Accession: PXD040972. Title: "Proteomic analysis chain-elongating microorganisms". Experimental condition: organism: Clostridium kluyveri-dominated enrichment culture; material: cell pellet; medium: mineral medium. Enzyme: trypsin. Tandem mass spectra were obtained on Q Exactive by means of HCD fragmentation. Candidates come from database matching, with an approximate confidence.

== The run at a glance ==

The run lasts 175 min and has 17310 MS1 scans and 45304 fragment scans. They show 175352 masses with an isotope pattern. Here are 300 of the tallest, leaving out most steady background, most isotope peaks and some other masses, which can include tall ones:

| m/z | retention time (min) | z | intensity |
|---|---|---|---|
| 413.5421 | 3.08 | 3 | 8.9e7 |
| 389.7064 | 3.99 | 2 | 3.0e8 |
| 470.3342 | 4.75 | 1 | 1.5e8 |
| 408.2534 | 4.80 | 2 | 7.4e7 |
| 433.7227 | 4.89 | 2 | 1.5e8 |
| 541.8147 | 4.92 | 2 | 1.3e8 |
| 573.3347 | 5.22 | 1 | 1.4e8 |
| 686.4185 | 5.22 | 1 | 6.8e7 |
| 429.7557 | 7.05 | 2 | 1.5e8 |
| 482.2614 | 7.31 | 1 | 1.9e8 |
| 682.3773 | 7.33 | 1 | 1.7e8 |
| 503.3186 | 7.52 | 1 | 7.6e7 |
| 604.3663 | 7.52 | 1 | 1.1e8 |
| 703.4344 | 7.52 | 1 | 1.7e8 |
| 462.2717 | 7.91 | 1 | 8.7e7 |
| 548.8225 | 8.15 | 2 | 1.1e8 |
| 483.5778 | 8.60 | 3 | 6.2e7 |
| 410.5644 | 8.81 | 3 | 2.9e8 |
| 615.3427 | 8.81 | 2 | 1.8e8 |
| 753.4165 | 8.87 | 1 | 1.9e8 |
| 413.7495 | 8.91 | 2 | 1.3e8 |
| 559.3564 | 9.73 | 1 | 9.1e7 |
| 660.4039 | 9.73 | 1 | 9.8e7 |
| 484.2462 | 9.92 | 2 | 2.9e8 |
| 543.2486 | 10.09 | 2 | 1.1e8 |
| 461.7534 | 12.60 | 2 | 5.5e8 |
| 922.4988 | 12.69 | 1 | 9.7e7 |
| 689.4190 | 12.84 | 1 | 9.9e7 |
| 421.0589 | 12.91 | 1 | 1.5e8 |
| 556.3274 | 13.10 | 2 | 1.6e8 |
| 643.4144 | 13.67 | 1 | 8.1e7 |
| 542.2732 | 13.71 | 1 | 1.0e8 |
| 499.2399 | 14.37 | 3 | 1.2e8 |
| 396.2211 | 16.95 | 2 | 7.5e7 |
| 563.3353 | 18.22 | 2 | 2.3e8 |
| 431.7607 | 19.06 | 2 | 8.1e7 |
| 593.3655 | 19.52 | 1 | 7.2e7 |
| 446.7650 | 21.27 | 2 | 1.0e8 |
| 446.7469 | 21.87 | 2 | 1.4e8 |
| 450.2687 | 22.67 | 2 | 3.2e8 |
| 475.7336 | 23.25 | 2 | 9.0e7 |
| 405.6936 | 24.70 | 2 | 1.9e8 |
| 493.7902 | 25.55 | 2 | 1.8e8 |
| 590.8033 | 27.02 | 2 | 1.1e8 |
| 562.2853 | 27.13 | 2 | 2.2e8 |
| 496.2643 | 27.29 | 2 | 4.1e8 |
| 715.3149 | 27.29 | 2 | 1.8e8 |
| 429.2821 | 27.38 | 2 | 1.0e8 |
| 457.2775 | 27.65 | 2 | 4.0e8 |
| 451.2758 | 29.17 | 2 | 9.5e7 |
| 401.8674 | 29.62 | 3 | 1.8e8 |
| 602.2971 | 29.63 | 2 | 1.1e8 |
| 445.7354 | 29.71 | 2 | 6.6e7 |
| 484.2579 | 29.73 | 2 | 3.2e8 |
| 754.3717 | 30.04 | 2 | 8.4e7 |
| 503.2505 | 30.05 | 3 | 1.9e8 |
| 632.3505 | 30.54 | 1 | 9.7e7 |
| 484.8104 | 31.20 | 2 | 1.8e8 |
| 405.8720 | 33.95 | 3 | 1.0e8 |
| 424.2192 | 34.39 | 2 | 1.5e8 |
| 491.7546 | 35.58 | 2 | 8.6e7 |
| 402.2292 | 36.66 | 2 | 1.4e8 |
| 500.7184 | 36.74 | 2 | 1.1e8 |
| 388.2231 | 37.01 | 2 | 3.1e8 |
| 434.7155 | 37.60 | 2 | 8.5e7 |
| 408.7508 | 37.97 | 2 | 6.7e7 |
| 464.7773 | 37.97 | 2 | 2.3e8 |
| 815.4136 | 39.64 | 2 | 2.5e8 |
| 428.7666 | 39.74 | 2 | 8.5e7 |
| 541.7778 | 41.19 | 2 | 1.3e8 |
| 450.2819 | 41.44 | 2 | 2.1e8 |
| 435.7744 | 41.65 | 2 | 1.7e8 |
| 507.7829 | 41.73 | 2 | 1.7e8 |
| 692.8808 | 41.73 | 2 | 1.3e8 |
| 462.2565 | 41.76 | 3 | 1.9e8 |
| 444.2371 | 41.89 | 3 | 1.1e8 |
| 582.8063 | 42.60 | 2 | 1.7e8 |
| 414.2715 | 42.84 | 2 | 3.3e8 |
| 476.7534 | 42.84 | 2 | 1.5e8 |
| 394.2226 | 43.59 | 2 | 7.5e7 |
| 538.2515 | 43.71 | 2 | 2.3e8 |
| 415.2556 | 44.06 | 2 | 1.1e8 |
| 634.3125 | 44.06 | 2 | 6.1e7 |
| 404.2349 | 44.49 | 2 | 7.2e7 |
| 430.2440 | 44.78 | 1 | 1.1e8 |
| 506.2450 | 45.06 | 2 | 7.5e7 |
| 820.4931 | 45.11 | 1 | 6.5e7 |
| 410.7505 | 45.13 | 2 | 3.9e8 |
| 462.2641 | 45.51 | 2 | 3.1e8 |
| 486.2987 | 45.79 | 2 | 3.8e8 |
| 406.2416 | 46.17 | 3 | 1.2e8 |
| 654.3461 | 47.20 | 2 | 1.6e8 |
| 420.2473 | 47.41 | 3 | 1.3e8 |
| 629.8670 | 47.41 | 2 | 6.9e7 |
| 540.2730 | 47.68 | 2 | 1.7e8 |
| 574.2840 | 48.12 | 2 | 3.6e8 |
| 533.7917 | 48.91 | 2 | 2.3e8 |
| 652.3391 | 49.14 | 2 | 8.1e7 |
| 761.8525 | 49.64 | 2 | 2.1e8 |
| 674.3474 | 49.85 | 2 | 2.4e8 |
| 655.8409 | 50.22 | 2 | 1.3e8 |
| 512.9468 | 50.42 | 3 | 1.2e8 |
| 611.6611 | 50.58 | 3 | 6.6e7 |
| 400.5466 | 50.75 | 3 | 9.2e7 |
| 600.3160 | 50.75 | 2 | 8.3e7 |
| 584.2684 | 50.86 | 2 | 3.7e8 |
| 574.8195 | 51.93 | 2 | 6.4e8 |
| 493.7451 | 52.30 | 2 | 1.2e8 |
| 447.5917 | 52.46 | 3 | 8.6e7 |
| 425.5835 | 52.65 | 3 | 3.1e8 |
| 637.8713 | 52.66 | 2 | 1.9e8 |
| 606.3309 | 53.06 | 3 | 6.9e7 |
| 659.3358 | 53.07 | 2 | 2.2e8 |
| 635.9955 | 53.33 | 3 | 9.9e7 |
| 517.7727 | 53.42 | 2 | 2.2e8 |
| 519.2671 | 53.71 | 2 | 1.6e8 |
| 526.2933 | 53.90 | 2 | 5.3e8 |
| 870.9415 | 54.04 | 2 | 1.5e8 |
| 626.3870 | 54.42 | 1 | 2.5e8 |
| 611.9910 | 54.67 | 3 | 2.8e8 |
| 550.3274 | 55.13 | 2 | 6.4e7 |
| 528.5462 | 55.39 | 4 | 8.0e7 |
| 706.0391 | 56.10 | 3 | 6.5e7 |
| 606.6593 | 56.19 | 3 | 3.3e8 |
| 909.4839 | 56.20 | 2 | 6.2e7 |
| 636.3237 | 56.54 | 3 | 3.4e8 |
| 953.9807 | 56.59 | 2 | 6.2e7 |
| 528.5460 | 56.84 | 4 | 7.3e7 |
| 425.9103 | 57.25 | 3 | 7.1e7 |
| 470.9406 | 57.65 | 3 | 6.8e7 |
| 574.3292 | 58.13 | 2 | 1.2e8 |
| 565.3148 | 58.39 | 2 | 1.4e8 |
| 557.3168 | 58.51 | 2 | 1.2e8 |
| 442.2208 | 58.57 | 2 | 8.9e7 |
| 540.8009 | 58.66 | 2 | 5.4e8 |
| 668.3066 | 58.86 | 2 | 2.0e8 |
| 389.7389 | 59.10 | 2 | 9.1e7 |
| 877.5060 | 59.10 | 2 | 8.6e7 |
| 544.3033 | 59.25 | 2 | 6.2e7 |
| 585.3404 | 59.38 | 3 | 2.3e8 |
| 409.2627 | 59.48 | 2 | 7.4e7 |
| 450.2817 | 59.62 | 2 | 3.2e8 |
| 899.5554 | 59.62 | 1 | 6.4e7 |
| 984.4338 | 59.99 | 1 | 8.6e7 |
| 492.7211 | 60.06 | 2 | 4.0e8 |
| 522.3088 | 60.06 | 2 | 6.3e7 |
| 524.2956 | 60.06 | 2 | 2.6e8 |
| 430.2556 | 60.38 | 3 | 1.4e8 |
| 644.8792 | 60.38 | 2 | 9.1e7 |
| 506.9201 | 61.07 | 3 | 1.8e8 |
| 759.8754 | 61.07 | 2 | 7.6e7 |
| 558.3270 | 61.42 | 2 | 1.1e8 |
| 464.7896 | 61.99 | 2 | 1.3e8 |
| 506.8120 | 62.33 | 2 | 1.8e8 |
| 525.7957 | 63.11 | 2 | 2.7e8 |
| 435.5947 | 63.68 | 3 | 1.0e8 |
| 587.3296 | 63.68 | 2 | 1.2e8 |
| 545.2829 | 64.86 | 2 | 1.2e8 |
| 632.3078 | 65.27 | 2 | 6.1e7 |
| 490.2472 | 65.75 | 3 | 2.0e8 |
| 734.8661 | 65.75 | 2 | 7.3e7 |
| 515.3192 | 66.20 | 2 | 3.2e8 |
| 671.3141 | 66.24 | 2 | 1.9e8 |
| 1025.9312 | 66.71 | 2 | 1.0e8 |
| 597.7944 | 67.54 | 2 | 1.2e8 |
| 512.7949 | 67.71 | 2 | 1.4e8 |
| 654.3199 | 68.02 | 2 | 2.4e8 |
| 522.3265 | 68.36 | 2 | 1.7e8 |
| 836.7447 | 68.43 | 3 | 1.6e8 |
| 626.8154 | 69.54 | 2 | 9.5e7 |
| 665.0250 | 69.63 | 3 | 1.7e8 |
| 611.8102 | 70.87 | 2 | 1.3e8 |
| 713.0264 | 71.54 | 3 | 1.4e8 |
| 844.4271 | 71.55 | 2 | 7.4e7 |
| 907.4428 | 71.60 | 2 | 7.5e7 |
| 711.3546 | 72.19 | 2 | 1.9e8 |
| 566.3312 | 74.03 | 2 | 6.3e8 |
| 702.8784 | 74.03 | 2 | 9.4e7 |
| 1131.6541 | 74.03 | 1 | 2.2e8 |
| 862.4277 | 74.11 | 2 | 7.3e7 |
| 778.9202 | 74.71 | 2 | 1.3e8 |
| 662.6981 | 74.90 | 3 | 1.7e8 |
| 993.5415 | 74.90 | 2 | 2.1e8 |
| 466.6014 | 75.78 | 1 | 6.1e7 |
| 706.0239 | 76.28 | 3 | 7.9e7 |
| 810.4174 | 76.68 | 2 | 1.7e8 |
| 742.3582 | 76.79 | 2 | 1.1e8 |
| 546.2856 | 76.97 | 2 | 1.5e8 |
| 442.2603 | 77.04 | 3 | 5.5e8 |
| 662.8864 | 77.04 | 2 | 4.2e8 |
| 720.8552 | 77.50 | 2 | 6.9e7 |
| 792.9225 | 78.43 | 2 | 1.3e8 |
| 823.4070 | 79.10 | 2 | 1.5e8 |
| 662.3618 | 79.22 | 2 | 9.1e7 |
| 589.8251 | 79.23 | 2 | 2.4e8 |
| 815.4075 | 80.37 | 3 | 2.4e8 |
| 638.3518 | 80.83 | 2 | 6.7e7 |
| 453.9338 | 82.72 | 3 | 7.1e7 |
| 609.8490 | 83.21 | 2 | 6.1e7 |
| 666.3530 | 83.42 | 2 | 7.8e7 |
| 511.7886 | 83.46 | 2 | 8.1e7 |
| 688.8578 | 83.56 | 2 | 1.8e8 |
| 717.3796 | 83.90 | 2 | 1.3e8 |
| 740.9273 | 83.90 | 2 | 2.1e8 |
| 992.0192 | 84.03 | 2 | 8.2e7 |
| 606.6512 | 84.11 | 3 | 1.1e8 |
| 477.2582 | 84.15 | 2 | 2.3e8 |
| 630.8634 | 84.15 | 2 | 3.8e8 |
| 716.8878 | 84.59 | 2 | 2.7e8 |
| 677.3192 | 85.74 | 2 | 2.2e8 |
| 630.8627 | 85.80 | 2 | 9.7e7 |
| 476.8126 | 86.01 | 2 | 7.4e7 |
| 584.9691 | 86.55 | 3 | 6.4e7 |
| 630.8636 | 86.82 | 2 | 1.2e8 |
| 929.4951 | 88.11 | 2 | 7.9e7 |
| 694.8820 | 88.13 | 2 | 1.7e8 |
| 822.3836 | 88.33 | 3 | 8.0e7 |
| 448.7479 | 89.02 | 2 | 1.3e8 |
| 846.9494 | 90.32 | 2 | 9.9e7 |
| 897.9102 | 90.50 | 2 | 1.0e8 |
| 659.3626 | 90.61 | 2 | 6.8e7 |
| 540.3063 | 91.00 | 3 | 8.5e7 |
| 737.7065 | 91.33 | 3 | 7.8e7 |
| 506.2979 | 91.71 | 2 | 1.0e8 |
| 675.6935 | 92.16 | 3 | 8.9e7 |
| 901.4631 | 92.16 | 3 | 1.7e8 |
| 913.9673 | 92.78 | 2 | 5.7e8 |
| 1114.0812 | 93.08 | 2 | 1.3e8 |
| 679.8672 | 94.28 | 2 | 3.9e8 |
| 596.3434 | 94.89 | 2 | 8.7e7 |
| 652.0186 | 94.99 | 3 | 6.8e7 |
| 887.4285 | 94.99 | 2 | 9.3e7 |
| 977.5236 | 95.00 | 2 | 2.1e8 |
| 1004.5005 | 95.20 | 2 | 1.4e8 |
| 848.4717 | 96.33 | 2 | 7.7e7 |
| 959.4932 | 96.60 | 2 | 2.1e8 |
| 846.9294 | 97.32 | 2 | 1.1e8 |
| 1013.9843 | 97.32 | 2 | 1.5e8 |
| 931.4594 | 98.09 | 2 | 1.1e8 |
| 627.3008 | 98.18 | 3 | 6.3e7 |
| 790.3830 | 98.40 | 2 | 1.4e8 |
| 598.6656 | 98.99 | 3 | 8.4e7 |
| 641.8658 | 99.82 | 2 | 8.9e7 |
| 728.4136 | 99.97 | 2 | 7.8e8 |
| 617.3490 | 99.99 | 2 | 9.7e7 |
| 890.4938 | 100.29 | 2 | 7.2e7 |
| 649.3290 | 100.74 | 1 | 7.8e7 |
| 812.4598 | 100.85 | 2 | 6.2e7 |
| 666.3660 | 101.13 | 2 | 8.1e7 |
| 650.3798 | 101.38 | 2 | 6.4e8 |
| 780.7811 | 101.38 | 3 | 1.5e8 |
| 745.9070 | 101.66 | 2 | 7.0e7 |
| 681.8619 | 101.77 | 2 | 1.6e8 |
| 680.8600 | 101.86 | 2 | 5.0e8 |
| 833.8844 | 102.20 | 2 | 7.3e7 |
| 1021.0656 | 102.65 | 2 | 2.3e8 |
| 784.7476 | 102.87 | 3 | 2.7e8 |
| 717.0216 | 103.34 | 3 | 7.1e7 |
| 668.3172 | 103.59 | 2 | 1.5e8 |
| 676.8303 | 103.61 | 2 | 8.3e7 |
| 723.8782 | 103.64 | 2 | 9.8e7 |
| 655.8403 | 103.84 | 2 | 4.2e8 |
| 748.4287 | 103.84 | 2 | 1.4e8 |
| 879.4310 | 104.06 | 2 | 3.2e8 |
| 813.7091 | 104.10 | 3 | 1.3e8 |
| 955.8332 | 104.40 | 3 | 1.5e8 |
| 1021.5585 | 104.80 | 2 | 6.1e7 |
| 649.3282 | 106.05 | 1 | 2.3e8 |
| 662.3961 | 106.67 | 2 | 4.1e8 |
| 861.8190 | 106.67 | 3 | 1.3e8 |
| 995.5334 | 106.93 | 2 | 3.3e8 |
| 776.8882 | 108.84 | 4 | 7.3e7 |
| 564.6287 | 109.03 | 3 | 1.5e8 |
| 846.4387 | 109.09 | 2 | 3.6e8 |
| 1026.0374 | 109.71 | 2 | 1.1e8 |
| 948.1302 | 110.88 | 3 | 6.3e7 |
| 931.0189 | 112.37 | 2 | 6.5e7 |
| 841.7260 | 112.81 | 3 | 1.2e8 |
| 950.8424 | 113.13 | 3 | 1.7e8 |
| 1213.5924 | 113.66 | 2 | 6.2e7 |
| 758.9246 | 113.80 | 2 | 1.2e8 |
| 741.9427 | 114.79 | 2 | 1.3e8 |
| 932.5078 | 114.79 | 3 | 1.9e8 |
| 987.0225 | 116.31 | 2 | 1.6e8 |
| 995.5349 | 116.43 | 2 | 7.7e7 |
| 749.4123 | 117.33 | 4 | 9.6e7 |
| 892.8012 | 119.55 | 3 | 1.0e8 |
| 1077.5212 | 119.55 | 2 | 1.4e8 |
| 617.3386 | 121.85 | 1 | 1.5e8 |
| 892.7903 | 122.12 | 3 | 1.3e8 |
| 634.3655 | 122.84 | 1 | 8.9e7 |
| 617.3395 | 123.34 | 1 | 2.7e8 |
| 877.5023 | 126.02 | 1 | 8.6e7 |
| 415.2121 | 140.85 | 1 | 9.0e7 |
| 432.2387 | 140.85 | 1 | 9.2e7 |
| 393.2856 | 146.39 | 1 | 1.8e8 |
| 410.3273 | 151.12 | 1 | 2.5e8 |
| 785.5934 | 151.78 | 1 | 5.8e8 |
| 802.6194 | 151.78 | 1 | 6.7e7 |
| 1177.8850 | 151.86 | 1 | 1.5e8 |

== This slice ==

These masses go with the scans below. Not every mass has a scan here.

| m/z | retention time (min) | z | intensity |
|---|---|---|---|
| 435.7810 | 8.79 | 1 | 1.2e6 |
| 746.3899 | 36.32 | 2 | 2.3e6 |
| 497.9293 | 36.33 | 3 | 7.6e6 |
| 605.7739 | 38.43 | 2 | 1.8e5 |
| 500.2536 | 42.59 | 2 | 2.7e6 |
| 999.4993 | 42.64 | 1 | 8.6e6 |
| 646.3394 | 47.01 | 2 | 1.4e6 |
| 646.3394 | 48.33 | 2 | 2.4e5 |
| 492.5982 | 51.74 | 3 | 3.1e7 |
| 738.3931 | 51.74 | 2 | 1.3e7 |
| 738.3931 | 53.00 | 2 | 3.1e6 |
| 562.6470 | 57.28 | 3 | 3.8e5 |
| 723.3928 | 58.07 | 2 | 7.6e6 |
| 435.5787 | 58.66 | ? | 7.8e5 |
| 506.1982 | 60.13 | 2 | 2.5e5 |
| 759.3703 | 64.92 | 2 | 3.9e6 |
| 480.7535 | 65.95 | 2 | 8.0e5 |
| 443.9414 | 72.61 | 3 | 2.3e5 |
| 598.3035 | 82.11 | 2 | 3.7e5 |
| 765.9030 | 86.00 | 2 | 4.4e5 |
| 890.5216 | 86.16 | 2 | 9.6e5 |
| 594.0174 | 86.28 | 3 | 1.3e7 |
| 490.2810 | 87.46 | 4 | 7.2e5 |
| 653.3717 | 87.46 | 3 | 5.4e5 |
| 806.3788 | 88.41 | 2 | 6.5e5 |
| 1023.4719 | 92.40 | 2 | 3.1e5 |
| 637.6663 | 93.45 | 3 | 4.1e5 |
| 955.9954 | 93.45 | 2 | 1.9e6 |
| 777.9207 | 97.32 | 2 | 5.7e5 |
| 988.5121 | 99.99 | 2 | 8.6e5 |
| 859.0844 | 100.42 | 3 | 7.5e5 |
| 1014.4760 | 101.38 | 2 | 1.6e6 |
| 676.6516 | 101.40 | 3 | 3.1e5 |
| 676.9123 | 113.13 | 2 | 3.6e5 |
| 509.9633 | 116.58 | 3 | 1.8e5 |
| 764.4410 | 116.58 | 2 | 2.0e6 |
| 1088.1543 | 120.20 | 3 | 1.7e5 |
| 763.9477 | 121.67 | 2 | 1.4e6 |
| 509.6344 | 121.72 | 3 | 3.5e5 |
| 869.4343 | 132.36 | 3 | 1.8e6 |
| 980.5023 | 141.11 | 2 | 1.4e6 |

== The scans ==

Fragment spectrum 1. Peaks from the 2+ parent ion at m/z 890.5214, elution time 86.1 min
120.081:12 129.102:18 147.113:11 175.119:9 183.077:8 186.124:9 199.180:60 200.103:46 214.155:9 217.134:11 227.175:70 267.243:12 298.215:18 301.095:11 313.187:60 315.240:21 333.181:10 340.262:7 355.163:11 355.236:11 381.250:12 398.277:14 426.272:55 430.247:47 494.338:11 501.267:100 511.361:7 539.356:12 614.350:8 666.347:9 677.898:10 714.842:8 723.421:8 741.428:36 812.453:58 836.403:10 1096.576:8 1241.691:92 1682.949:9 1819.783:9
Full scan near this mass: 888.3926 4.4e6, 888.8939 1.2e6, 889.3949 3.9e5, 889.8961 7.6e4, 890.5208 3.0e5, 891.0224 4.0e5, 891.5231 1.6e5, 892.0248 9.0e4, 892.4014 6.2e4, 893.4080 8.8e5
Proposed peptide: LIAQLPFGKPTIPAGEK, confident, 99%
Annotated peaks:
y5	501.267
y12	1241.691
b2	227.175
a2	199.180
int. IAQ	313.187
y8	812.453
b4	426.272
int. PFGK	430.247
int. AQ	200.103
y1-H2O	129.102
b3	298.215
a4	398.277
immonium F	120.081
b5	539.356
int. PAGE	355.163
y1	147.113
y3	333.181
y13++	677.898
int. GK	186.124
y6	614.350
a5	511.361

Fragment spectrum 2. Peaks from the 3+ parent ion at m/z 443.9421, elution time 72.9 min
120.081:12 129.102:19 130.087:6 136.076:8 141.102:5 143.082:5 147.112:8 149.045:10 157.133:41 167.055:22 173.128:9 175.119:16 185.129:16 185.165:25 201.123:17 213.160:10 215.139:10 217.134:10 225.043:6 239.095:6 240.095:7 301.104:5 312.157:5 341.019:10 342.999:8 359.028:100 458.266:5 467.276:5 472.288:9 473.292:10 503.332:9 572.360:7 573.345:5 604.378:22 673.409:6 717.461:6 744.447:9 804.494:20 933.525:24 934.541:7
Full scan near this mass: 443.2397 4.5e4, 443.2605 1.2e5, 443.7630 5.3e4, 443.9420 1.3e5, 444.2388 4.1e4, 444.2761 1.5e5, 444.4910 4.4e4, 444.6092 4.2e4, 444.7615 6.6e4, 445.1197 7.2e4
Proposed peptide: AIVLESLTSIKR, confident, 99%
Annotated peaks:
a2	157.133
y5	604.378
y7	804.494
y1	175.119
b2	185.129
y4	503.332
y6	717.461
y8-H2O++	458.266
y8++	467.276
y10++	573.345

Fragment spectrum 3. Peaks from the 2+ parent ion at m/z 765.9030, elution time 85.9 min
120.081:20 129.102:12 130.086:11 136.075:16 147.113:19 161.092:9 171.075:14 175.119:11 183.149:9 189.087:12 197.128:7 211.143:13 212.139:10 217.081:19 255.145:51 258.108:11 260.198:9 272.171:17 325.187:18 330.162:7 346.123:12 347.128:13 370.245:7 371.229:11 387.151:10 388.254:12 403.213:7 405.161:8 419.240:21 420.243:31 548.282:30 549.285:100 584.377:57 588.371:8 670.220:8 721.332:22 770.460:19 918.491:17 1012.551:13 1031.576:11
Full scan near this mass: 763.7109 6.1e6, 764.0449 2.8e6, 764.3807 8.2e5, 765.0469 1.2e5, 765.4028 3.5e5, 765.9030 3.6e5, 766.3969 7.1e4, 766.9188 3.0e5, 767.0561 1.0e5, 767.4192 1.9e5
Proposed peptide: STSELNQWPVQLK via the M+1 peak, confident, 99%
Annotated peaks:
y5	584.377
y1	147.113
y6	770.460
int. PVQ	325.187
b2-H2O	171.075
y8	1012.551
b2	189.087
y3	388.254
y1-H2O	129.102
y1-NH3	130.086
y3-NH3	371.229
b3-H2O	258.108
b4-H2O	387.151
y2	260.198
a2	161.092
b4	405.161
y3-H2O	370.245

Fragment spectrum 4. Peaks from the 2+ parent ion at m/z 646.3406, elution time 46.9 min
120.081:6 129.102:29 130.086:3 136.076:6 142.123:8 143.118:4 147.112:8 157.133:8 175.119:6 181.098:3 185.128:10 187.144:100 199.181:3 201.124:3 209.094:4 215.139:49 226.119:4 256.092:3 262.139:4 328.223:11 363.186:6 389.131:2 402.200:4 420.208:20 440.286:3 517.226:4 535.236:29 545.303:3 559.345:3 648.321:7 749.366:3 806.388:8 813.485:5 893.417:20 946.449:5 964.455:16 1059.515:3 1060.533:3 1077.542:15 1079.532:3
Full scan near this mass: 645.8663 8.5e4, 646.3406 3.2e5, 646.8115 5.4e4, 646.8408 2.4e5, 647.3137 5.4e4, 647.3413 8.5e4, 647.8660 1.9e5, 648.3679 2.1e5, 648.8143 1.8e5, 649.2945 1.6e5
Proposed peptide: TILASGTLN[Deamidated]GTDK, confident, 99%
Annotated peaks:
a2	187.144
b2	215.139
y5	535.236
y1-H2O	129.102
y4	420.208
y9	893.417
y10	964.455
y11	1077.542
b3	328.223
int. LA	185.128
int. LA-CO	157.133
y8	806.388
y1	147.112
y6	648.321
y3	363.186
y10-H2O	946.449
y5-H2O	517.226
y2	262.139
y4-H2O	402.200
y1-NH3	130.086
y7	749.366
int. N[Deamidated]GTD	389.131

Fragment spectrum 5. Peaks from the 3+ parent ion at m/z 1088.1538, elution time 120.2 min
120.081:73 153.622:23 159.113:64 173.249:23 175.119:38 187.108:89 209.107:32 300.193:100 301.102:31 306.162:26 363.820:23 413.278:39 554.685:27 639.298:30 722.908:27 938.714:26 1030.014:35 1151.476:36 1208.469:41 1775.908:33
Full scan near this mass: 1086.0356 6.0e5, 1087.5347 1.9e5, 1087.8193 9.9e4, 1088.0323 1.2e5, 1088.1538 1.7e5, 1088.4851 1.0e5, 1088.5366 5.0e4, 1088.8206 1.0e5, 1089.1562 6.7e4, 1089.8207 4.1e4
Proposed peptide: SVLLFGEDVGPFGGC[Carbamidomethyl]FGVSQGMHDEFGEMR via the M+1 peak, fairly confident, 90%
Annotated peaks:
b3	300.193
b2	187.108
immonium F	120.081
a2	159.113
y10	1208.469
b4	413.278
y1	175.119
y9	1151.476
y5	639.298
y2	306.162

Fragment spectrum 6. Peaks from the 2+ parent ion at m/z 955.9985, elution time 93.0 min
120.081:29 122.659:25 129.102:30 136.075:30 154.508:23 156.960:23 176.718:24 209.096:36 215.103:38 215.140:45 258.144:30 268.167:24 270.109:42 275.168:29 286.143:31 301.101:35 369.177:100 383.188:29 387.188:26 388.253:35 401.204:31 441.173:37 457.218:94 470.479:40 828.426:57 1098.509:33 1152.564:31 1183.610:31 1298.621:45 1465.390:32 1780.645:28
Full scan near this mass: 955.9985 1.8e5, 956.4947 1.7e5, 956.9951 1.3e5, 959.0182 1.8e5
Proposed peptide: VDATIIDQQVGGYYIQK, confident, 99%
Annotated peaks:
b4-H2O	369.177
y7	828.426
y11	1298.621
b2	215.103
int. GGYY	441.173
y3	388.253
y10	1183.610
b3	286.143
int. DATI	401.204
immonium Y	136.075
y1-H2O	129.102
a3	258.144
y2	275.168
b4	387.188

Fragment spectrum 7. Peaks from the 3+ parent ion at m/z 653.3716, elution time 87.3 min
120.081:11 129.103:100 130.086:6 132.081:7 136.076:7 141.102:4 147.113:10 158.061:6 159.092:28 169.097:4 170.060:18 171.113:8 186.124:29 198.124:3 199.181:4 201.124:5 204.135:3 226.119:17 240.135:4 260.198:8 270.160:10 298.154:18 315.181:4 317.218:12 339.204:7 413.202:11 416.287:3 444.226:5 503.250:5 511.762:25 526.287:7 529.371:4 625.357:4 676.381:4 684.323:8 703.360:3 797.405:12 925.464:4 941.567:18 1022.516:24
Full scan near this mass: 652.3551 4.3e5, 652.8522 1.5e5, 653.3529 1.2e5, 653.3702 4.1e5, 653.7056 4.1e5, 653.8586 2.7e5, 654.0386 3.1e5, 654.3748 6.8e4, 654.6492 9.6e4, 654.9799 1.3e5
Proposed peptide: WKEGSSTLKPSLDLVGKI, fairly confident, 90%
Annotated peaks:
immonium W	159.092
b2-NH3	298.154
y9	941.567
y3	317.218
int. PSLD	413.202
y2	260.198
int. PSLDL	526.287
b3	444.226
b2	315.181
int. PSLDLV	625.357
y5	529.371
y4	416.287

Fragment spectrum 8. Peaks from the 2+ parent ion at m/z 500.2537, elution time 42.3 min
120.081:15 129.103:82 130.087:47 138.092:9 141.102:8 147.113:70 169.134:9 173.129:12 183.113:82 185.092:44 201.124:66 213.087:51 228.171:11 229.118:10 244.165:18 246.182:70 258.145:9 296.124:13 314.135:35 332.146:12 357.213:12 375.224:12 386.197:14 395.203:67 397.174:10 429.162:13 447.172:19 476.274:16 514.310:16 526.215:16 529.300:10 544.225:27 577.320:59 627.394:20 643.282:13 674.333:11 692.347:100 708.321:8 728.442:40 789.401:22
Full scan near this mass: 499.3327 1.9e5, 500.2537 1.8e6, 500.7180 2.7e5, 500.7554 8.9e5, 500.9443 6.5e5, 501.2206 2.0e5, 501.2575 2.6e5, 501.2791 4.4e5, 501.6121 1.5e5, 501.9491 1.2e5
Proposed peptide: [Gln->pyro-Glu]-QVPDTTEVK, confident, 99%
Annotated peaks:
y6	692.347
a2	183.113
y1-H2O	129.103
y2	246.182
y1	147.113
y7++	395.203
int. EV-CO	201.124
y5	577.320
int. PD	213.087
y1-NH3	130.087
int. PD-CO	185.092
int. PDT	314.135
int. PDTTE	544.225
y7	789.401
int. DTTE	447.172
y4	476.274
y7-H2O++	386.197
int. PDT-H2O	296.124
y3-H2O	357.213
y3	375.224
int. TTE	332.146
y6-H2O	674.333
y2-H2O	228.171
int. EV	229.118

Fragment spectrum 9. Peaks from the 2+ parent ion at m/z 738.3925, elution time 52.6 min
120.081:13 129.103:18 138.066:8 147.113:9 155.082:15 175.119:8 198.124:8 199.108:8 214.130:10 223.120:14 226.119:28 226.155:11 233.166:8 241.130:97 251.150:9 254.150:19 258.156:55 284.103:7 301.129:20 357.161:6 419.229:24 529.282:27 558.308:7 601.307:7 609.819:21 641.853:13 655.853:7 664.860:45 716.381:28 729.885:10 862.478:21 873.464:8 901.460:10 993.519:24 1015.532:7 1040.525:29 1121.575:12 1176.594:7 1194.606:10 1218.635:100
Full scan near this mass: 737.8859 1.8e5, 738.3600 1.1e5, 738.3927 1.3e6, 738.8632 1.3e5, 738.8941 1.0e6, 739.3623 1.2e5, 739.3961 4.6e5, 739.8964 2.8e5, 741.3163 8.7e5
Proposed peptide: TRPQMSTVRPGVF, confident, 99%
Annotated peaks:
y11	1218.635
b2-NH3	241.130
b2	258.156
b9-NH3	1040.525
int. PQ	226.119
b9++	529.282
y4	419.229
y9	993.519
y8	862.478
y11++	609.819
int. PGV	254.150
int. PG	155.082
immonium F	120.081
y10	1121.575
p-NH3++	729.885
b11-NH3	1194.606
b8	901.460
int. PQ-CO	198.124
a8	873.464
b12++	655.853
y11-NH3++	601.307
y5-NH3	558.308
int. PQM	357.161

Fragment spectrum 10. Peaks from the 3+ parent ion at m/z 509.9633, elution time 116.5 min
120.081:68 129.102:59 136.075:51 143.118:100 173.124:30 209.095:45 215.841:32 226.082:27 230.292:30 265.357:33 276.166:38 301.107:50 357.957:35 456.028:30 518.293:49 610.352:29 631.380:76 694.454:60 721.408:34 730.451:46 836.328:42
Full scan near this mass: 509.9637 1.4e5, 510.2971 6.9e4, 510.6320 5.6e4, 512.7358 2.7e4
Proposed peptide: GITGENLLVLLETR, fairly confident, 90%
Annotated peaks:
a2	143.118
y5	631.380
y4	518.293
y6	730.451
y2	276.166

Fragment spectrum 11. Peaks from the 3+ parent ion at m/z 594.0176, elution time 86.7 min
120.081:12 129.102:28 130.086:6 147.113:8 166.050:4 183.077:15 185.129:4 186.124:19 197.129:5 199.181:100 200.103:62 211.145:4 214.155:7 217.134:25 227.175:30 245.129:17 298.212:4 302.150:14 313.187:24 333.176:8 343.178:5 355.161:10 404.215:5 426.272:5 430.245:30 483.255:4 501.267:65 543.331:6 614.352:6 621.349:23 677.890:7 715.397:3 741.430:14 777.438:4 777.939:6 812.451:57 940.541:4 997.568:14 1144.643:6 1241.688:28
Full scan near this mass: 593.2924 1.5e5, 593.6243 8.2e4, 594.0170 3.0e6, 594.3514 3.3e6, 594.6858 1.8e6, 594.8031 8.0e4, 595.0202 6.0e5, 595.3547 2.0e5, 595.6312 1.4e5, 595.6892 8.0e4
The same neutral mass as scan 1, at another charge. Recurring here: that scan's b4, y1, y3, y5, y6, y8, y12 and y13++.
Proposed peptide: LIAQLPFGKPTIPAGEK, confident, 99%
Annotated peaks:
a2	199.181
y5	501.267
int. AQ	200.103
y8	812.451
b2	227.175
int. PFGK	430.245
y12	1241.688
y1-H2O	129.102
int. PF-CO	217.134
int. IAQ	313.187
y12++	621.349
int. GK	186.124
int. PF	245.129
y10	997.568
int. PFG	302.150
immonium F	120.081
int. PAGE	355.161
y1	147.113
y3	333.176
y13++	677.890
y6	614.352
y1-NH3	130.086
y11	1144.643
y15++ iso1	777.939
y4	404.215
b4	426.272
y15++	777.438
int. IA	185.129
int. LP	211.145
y5-H2O	483.255
b3	298.212
y9	940.541
y7	715.397

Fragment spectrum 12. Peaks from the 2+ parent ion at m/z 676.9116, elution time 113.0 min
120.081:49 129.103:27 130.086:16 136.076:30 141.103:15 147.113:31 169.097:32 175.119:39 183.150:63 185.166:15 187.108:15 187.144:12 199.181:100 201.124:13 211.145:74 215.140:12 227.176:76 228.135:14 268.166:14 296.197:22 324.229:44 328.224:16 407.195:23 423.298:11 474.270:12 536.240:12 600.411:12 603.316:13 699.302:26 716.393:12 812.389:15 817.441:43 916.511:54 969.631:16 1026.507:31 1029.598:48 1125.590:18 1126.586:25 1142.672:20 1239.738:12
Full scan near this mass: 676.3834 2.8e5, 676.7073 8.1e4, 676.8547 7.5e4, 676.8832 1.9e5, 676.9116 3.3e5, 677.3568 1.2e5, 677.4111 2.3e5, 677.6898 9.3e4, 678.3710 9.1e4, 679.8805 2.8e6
Proposed peptide: IPIIVTLEALDR, confident, 99%
Annotated peaks:
b2	211.145
a2	183.150
y8	916.511
y9	1029.598
b3	324.229
y7	817.441
y1	175.119
y10	1142.672
y5	603.316
y11	1239.738
y6	716.393
y4	474.270
int. PIIV	423.298

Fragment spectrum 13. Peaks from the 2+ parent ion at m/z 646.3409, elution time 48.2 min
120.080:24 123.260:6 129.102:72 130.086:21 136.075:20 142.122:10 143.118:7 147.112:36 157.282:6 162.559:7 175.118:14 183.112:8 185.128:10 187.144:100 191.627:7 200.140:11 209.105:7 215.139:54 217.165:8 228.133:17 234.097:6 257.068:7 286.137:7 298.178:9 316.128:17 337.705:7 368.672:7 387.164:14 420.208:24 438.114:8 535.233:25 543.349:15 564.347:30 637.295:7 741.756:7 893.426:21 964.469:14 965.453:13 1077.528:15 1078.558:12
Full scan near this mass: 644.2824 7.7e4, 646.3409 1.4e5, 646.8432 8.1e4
Same precursor as scan 4. Shared peaks include that scan's b2, y1, y4, y5, y9, y10 and y11.
Proposed peptide: TILASGTLN[Deamidated]GTDK, confident, 99%
Annotated peaks:
a2	187.144
y1-H2O	129.102
b2	215.139
y1	147.112
y5	535.233
y4	420.208
y9	893.426
y1-NH3	130.086
y11	1077.528
y10	964.469
int. LA	185.128
int. LN[Deamidated]G	286.137

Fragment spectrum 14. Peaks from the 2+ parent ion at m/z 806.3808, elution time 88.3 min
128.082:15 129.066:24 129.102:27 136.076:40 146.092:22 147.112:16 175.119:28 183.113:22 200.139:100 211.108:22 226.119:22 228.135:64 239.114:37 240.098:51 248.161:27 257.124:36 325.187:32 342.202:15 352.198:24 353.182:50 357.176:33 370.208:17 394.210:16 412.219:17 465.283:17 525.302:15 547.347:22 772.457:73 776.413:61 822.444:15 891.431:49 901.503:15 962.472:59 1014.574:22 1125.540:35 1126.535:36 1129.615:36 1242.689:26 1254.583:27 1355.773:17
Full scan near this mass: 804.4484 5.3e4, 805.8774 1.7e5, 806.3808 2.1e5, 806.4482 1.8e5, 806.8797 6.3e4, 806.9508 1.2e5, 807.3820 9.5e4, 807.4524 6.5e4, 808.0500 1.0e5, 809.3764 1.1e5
Proposed peptide: NLEEYADGSVNMIR via the M+1 peak, confident, 99%
Annotated peaks:
a2	200.139
b2	228.135
y7	776.413
y9	962.472
y8	891.431
immonium Y	136.076
y10 iso1	1126.535
y10	1125.540
b3	357.176
y1	175.119
y11	1254.583
b2-NH3	211.108

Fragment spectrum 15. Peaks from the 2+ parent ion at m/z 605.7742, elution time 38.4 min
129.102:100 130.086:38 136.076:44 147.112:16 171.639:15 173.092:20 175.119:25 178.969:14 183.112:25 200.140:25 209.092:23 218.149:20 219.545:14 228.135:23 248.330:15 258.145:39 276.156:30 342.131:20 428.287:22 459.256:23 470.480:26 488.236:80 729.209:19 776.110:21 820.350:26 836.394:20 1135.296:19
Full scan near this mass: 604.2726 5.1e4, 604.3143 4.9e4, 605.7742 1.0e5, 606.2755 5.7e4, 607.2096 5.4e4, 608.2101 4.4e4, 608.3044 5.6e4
Proposed peptide: INYSNMPEDK, fairly confident, 90%
Annotated peaks:
y1-H2O	129.102
y4	488.236
immonium Y	136.076
y1-NH3	130.086
b7	820.350
a2	200.140
b2	228.135
int. PED	342.131
y1	147.112

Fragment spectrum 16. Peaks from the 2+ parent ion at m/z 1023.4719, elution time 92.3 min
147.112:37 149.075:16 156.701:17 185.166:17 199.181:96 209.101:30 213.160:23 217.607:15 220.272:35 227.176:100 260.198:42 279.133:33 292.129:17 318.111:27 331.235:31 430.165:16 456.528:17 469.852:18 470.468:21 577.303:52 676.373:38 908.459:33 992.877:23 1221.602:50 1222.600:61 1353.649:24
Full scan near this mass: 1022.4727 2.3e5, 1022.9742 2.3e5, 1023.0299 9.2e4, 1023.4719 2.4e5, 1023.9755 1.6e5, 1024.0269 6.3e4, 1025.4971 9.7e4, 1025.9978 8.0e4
Proposed peptide: IIMC[Carbamidomethyl]SAM[Oxidation]GQQTMVMDAIK via the M+2 peak, leaning, 75%; else IIM[Oxidation]C[Carbamidomethyl]SAMGQQTMVMDAIK via the M+2 peak, doubtful, 15%
Same sequence; the site is what is uncertain.
Annotated peaks (best match):
b2	227.176
a2	199.181
y11 iso1	1222.600
y5	577.303
y11	1221.602
y2	260.198
y6	676.373
y1	147.112
y8	908.459
y3	331.235
int. MDA	318.111

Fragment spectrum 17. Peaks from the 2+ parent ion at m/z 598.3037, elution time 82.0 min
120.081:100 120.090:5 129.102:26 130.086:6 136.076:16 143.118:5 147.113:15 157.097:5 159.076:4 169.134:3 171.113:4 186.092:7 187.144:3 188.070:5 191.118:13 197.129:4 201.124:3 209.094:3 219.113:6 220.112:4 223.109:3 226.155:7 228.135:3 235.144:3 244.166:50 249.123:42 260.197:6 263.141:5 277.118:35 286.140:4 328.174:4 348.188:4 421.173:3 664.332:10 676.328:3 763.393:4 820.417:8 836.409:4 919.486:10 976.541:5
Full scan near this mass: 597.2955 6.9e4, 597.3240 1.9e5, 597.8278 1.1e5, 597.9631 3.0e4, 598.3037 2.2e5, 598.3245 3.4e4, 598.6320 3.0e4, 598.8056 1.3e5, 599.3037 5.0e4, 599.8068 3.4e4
Proposed peptide: FEVGVASFDPK, confident, 99%
Annotated peaks:
immonium F	120.081
y2	244.166
a2	249.123
b2	277.118
y1-H2O	129.102
y1	147.113
y9	919.486
y6	664.332
y8	820.417
y2-H2O	226.155
y1-NH3	130.086
int. VG	157.097
int. VA-CO	143.118
int. AS	159.076
int. EVG	286.140
y7	763.393
int. VA	171.113
a3	348.188
int. ASFD	421.173
int. GVA	228.135

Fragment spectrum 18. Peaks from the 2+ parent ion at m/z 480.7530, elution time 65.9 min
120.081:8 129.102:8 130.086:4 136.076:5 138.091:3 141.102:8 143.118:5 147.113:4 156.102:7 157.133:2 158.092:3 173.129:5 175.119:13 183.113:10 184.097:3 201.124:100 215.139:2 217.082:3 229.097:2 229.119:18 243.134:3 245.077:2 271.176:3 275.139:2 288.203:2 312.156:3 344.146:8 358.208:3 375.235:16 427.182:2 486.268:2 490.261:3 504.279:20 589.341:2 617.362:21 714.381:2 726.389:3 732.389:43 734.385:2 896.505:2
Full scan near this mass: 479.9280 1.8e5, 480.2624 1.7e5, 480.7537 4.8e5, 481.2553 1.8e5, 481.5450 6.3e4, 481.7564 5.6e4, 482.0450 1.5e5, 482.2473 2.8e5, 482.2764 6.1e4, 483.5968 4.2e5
Proposed peptide: DLDIESIR, confident, 99%
Annotated peaks:
a2	201.124
y6	732.389
y5	617.362
y4	504.279
b2	229.119
y3	375.235
y1	175.119
b3	344.146
y2-NH3	271.176
y3-NH3	358.208
y1-NH3	158.092
int. IE	243.134
int. ES	217.082
int. IE-CO	215.139
y4-H2O	486.268
y6-H2O	714.381
y2	288.203

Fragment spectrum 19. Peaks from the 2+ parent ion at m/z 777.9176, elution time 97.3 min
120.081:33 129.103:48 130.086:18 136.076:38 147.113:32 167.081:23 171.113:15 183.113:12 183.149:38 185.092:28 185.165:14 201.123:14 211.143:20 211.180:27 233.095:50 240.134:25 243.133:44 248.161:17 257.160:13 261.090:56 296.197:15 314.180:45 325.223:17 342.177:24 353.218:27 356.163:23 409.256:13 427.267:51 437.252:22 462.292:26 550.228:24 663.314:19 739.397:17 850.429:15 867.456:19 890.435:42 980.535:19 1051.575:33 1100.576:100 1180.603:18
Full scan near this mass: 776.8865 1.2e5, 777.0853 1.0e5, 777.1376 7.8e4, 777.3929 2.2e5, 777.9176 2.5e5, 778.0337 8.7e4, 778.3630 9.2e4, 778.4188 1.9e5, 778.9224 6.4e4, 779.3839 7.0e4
Proposed peptide: GLGGGLPIGAVLC[Carbamidomethyl]NEK, fairly confident, 90%
Annotated peaks:
y10	1100.576
y1-H2O	129.103
a5	314.180
y8	890.435
y1	147.113
y4	550.228
b5	342.177
b6-H2O	437.252
y5	663.314
y1-NH3	130.086
b2	171.113

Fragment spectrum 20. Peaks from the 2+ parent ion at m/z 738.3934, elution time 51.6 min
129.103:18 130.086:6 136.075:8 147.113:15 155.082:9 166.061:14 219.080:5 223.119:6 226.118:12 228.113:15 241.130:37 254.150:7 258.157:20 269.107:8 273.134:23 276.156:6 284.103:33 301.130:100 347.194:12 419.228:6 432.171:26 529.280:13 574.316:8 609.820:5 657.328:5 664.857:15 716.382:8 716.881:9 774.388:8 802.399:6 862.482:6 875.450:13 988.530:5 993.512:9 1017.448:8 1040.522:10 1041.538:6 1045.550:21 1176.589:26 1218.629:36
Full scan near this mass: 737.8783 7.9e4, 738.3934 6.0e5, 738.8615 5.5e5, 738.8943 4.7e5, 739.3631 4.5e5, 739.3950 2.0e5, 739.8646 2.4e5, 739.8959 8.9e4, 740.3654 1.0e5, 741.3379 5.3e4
The same precursor as scan 9. Shared peaks include that scan's b2, b9++, y4, y8, y9, y11 and y11++.
Proposed peptide: TRPQMSTVRPGVF, fairly confident, 90%
Annotated peaks:
b2-NH3	241.130
y11	1218.629
b2	258.157
b9++	529.280
b9-NH3	1040.522
y9	993.512
a7	774.388
int. PGV	254.150
y4	419.228
y8	862.482
b7	802.399
y11++	609.820

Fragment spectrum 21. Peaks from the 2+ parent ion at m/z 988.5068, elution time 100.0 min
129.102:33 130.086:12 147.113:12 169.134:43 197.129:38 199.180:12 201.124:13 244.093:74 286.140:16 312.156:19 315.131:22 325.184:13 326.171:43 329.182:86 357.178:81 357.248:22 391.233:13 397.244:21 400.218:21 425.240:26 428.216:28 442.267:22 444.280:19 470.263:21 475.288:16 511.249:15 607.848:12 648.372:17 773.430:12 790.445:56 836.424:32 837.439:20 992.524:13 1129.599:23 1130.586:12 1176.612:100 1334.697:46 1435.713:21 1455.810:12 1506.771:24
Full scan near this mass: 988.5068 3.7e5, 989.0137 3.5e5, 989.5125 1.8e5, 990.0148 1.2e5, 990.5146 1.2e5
Proposed peptide: AGDIIATGTPSGVGMGFSPIK, confident, 99%
Annotated peaks:
y12	1176.612
a4	329.182
b4	357.178
b3	244.093
y14	1334.697
y1-H2O	129.102
y8	836.424
y16	1506.771
a5	442.267
y3	357.248
b5	470.263
y15	1435.713
y4	444.280
y6	648.372
int. GDI	286.140
y10	992.524
y1-NH3	130.086
y1	147.113

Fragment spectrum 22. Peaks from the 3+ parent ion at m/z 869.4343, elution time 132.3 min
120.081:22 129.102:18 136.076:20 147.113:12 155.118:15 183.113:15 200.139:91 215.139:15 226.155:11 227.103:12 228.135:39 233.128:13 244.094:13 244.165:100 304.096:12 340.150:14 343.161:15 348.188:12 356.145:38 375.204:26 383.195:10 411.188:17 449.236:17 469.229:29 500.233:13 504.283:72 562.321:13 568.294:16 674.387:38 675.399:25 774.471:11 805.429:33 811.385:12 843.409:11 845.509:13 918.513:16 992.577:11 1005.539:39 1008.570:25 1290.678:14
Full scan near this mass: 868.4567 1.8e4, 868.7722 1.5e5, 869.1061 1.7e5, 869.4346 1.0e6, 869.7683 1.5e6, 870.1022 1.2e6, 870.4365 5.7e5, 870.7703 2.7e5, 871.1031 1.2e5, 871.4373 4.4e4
Proposed peptide: NIFPEEIVNEMGDLSIMGLPYPK, confident, 99%
Annotated peaks:
y2	244.165
a2	200.139
y4	504.283
b2	228.135
y9	1005.539
int. PEE	356.145
y6	674.387
y7	805.429
int. PEEI	469.229
b3	375.204
immonium F	120.081
immonium Y	136.076
y1-H2O	129.102
y8	918.513
int. VNE	343.161
y12	1290.678
int. NE	244.094
int. MGD	304.096
y1	147.113
int. PE	227.103
y2-H2O	226.155

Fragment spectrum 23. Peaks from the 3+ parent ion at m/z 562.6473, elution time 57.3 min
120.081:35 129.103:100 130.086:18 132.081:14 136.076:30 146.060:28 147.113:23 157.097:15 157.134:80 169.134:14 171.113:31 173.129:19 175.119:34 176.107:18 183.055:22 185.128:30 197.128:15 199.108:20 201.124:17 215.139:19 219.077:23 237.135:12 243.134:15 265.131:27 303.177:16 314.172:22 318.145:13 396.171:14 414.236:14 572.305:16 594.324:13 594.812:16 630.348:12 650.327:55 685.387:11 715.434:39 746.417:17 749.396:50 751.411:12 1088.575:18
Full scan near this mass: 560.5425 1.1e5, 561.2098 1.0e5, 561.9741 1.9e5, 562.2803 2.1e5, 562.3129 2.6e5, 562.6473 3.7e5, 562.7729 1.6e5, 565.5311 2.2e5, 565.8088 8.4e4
Proposed peptide: AIELAVNDLKDEAKR via the M+1 peak, fairly confident, 85%
Annotated peaks:
a2	157.134
y1	175.119
b2	185.128
b3	314.172
y9	1088.575
y6	746.417
y10++	594.324

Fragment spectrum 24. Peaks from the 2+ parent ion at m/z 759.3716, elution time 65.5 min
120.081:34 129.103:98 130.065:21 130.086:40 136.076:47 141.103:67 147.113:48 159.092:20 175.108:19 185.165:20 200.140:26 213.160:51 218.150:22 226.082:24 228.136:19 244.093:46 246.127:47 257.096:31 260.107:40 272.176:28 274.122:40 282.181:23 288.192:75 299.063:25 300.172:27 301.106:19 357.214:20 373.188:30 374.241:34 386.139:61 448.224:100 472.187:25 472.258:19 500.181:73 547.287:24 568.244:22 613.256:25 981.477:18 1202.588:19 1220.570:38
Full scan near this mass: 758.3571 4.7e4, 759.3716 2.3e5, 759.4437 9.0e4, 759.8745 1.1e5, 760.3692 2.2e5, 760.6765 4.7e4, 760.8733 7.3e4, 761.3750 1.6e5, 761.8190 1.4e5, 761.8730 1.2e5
Proposed peptide: no confident match

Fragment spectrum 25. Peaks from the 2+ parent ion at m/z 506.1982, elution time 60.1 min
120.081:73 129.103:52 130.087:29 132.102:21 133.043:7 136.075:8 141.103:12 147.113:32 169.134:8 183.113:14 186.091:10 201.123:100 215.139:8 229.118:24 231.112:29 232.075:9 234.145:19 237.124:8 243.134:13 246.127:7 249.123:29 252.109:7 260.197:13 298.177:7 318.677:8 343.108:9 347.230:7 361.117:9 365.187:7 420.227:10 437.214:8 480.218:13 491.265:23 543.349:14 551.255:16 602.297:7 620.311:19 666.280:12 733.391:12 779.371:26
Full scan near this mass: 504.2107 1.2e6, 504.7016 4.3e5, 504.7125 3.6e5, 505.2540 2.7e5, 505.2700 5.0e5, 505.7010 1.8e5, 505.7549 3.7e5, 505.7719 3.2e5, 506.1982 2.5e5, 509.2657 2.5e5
Proposed peptide: no confident match

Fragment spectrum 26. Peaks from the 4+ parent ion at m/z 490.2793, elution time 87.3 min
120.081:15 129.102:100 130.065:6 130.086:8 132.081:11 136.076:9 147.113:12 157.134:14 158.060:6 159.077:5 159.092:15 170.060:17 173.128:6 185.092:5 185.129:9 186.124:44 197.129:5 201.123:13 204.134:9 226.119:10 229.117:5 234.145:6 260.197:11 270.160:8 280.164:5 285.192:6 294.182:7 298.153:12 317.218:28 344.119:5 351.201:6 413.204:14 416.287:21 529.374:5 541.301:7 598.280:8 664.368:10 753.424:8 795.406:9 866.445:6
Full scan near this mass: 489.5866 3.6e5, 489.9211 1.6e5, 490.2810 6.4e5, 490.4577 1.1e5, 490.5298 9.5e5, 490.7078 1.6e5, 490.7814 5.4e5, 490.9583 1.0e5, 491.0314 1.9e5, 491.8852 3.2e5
Same neutral mass as scan 7, in a different charge state and at about the same time. Shared peaks include that scan's y2, y3, y4 and y5.
Proposed peptide: WKEGSSTLKPSLDLVGKI, tentative, 60%
Annotated peaks:
y3	317.218
y4	416.287
immonium W	159.092
b2-NH3	298.153
y2	260.197
y5	529.374

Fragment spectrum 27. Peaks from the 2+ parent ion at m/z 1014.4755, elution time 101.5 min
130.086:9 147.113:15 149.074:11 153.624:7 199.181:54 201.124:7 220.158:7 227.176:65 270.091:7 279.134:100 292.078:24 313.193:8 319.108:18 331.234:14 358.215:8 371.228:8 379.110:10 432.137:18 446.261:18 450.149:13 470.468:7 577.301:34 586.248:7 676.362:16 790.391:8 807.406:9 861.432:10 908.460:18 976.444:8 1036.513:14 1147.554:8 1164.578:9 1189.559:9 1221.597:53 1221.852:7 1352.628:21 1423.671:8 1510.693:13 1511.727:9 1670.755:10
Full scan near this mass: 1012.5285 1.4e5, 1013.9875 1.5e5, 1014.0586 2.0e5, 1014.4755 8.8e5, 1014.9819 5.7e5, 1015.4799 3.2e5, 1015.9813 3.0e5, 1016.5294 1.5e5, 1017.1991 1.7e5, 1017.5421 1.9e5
Proposed peptide: IIMC[Carbamidomethyl]SAMGQQTMVMDAIK, confident, 99%
Annotated peaks:
b2	227.176
a2	199.181
y11	1221.597
y5	577.301
int. MC[Carbamidomethyl]	292.078
y12	1352.628
y4	446.261
int. C[Carbamidomethyl]SA	319.108
y8	908.460
y6	676.362
y1	147.113
y3	331.234
y9	1036.513
int. MC[Carbamidomethyl]SA	450.149
y14	1510.693
y15	1670.755
int. MC[Carbamidomethyl]S	379.110
y1-NH3	130.086
y7	807.406
y10	1164.578
y13	1423.671
y10-NH3	1147.554
b3	358.215
y7-NH3	790.391

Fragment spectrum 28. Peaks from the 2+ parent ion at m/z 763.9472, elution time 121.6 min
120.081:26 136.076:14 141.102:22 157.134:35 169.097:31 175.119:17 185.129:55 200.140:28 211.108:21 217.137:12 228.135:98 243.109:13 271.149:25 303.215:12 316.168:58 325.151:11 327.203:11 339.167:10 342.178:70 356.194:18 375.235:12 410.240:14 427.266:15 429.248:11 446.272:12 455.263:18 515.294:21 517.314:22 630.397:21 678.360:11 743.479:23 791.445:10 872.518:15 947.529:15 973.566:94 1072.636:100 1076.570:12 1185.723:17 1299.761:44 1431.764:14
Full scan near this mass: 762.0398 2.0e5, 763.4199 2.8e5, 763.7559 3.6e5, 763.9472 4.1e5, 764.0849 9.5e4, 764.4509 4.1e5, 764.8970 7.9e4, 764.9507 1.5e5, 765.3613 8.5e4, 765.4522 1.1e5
Proposed peptide: VQNIVTEIIAASIR, confident, 99%
Annotated peaks:
y10	1072.636
b2	228.135
y9	973.566
b3	342.178
y12	1299.761
a2	200.140
y7	743.479
y5	517.314
y6	630.397
b2-NH3	211.108
b4	455.263
int. QNI	356.194
y11	1185.723
y1	175.119
y8	872.518
a4	427.266
int. QN	243.109
y4	446.272
y3	375.235
int. NIV	327.203
y4-NH3	429.248
b3-NH3	325.151
Probably co-isolated: ALMIPAFLGANIEGVLYPDRK/3 at m/z 763.42, with b2 185.129, y2 303.215, b3 316.168, y4 515.294, y5 678.360, y6 791.445, y8 947.529, y9 1076.570, y13 1431.764

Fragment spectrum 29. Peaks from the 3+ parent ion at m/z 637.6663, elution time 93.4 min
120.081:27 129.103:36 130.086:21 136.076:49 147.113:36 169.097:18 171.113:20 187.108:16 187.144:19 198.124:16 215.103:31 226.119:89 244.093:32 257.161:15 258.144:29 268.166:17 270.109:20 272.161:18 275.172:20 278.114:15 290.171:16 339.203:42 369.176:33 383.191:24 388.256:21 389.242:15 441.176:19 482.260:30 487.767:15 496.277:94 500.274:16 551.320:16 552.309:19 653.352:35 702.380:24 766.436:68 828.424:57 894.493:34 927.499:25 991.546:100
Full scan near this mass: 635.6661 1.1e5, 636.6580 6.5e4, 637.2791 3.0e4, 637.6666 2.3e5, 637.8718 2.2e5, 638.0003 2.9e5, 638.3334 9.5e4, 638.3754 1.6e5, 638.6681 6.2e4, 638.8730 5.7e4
Same neutral mass as scan 6, in a different charge state and at about the same time. The peaks in common include that scan's b2, y2, y3 and y7.
Proposed peptide: VDATIIDQQVGGYYIQK, confident, 99%
Annotated peaks:
y7	828.424
immonium Y	136.076
y1-H2O	129.103
y1	147.113
b4-H2O	369.176
b2	215.103
b5-H2O	482.260
a3	258.144
y8	927.499
y3	388.256
y1-NH3	130.086
y2	275.172
int. GGYY	441.176
b5	500.274
a2	187.108
y4	551.320
y2-H2O	257.161
int. GGY	278.114

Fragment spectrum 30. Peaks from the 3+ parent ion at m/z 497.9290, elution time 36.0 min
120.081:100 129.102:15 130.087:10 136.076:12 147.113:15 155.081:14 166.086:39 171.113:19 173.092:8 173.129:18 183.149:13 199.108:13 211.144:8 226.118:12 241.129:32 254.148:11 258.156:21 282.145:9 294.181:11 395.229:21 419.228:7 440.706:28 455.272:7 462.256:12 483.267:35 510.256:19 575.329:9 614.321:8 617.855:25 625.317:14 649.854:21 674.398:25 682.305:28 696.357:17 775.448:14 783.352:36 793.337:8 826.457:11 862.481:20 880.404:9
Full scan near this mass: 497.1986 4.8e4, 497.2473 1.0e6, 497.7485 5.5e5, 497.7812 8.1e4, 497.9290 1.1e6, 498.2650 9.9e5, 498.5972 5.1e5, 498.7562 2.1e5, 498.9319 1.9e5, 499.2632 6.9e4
Relative to scan 20, the neutral mass is about 15.99 Da heavier. Recurring here: that scan's b2, y4 and y8.
Proposed peptide: TRPQM[Oxidation]STVRPGVF, confident, 99%
Annotated peaks:
immonium F	120.081
y1	166.086
b4	483.267
b2-NH3	241.129
y6	674.398
b2	258.156
y8	862.481
y7	775.448
int. PG	155.081
int. PQ	226.118
int. PGV	254.148
y5	575.329
b11++	614.321
y4	419.228
a4	455.272

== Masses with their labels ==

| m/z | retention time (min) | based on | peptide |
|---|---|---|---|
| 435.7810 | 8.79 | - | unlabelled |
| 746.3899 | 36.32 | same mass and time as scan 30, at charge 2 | TRPQM[Oxidation]STVRPGVF |
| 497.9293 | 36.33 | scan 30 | TRPQM[Oxidation]STVRPGVF |
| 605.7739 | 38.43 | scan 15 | INYSNMPEDK |
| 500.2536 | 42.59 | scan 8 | [Gln->pyro-Glu]-QVPDTTEVK |
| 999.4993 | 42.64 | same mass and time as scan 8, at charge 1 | [Gln->pyro-Glu]-QVPDTTEVK |
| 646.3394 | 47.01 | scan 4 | TILASGTLN[Deamidated]GTDK |
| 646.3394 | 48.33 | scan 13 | TILASGTLN[Deamidated]GTDK |
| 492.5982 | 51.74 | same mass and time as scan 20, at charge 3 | TRPQMSTVRPGVF |
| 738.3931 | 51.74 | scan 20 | TRPQMSTVRPGVF |
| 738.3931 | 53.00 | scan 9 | TRPQMSTVRPGVF |
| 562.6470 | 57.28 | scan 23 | AIELAVNDLKDEAKR via the M+1 peak |
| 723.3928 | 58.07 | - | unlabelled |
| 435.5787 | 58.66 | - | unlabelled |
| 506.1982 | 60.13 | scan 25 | unlabelled |
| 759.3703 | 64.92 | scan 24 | unlabelled |
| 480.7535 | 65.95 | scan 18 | DLDIESIR |
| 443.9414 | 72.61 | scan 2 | AIVLESLTSIKR |
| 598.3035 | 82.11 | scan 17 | FEVGVASFDPK |
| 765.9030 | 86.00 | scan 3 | STSELNQWPVQLK via the M+1 peak |
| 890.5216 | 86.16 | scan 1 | LIAQLPFGKPTIPAGEK |
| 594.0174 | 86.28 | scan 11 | LIAQLPFGKPTIPAGEK |
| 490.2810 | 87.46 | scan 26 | WKEGSSTLKPSLDLVGKI (uncertain) |
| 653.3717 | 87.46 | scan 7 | WKEGSSTLKPSLDLVGKI |
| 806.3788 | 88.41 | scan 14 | NLEEYADGSVNMIR via the M+1 peak |
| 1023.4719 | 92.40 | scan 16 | IIMC[Carbamidomethyl]SAM[Oxidation]GQQTMVMDAIK via the M+2 peak (site uncertain) |
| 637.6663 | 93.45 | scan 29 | VDATIIDQQVGGYYIQK |
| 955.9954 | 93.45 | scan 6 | VDATIIDQQVGGYYIQK |
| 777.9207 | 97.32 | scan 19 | GLGGGLPIGAVLC[Carbamidomethyl]NEK |
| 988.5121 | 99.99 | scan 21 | AGDIIATGTPSGVGMGFSPIK |
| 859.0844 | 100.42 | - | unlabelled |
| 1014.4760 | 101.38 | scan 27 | IIMC[Carbamidomethyl]SAMGQQTMVMDAIK |
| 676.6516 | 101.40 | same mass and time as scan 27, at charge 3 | IIMC[Carbamidomethyl]SAMGQQTMVMDAIK |
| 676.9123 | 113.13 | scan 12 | IPIIVTLEALDR |
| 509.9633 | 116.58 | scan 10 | GITGENLLVLLETR |
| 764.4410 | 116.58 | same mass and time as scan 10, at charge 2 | GITGENLLVLLETR |
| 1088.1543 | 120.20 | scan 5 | SVLLFGEDVGPFGGC[Carbamidomethyl]FGVSQGMHDEFGEMR via the M+1 peak |
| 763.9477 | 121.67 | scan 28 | VQNIVTEIIAASIR |
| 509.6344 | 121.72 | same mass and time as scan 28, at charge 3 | VQNIVTEIIAASIR |
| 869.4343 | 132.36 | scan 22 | NIFPEEIVNEMGDLSIMGLPYPK |
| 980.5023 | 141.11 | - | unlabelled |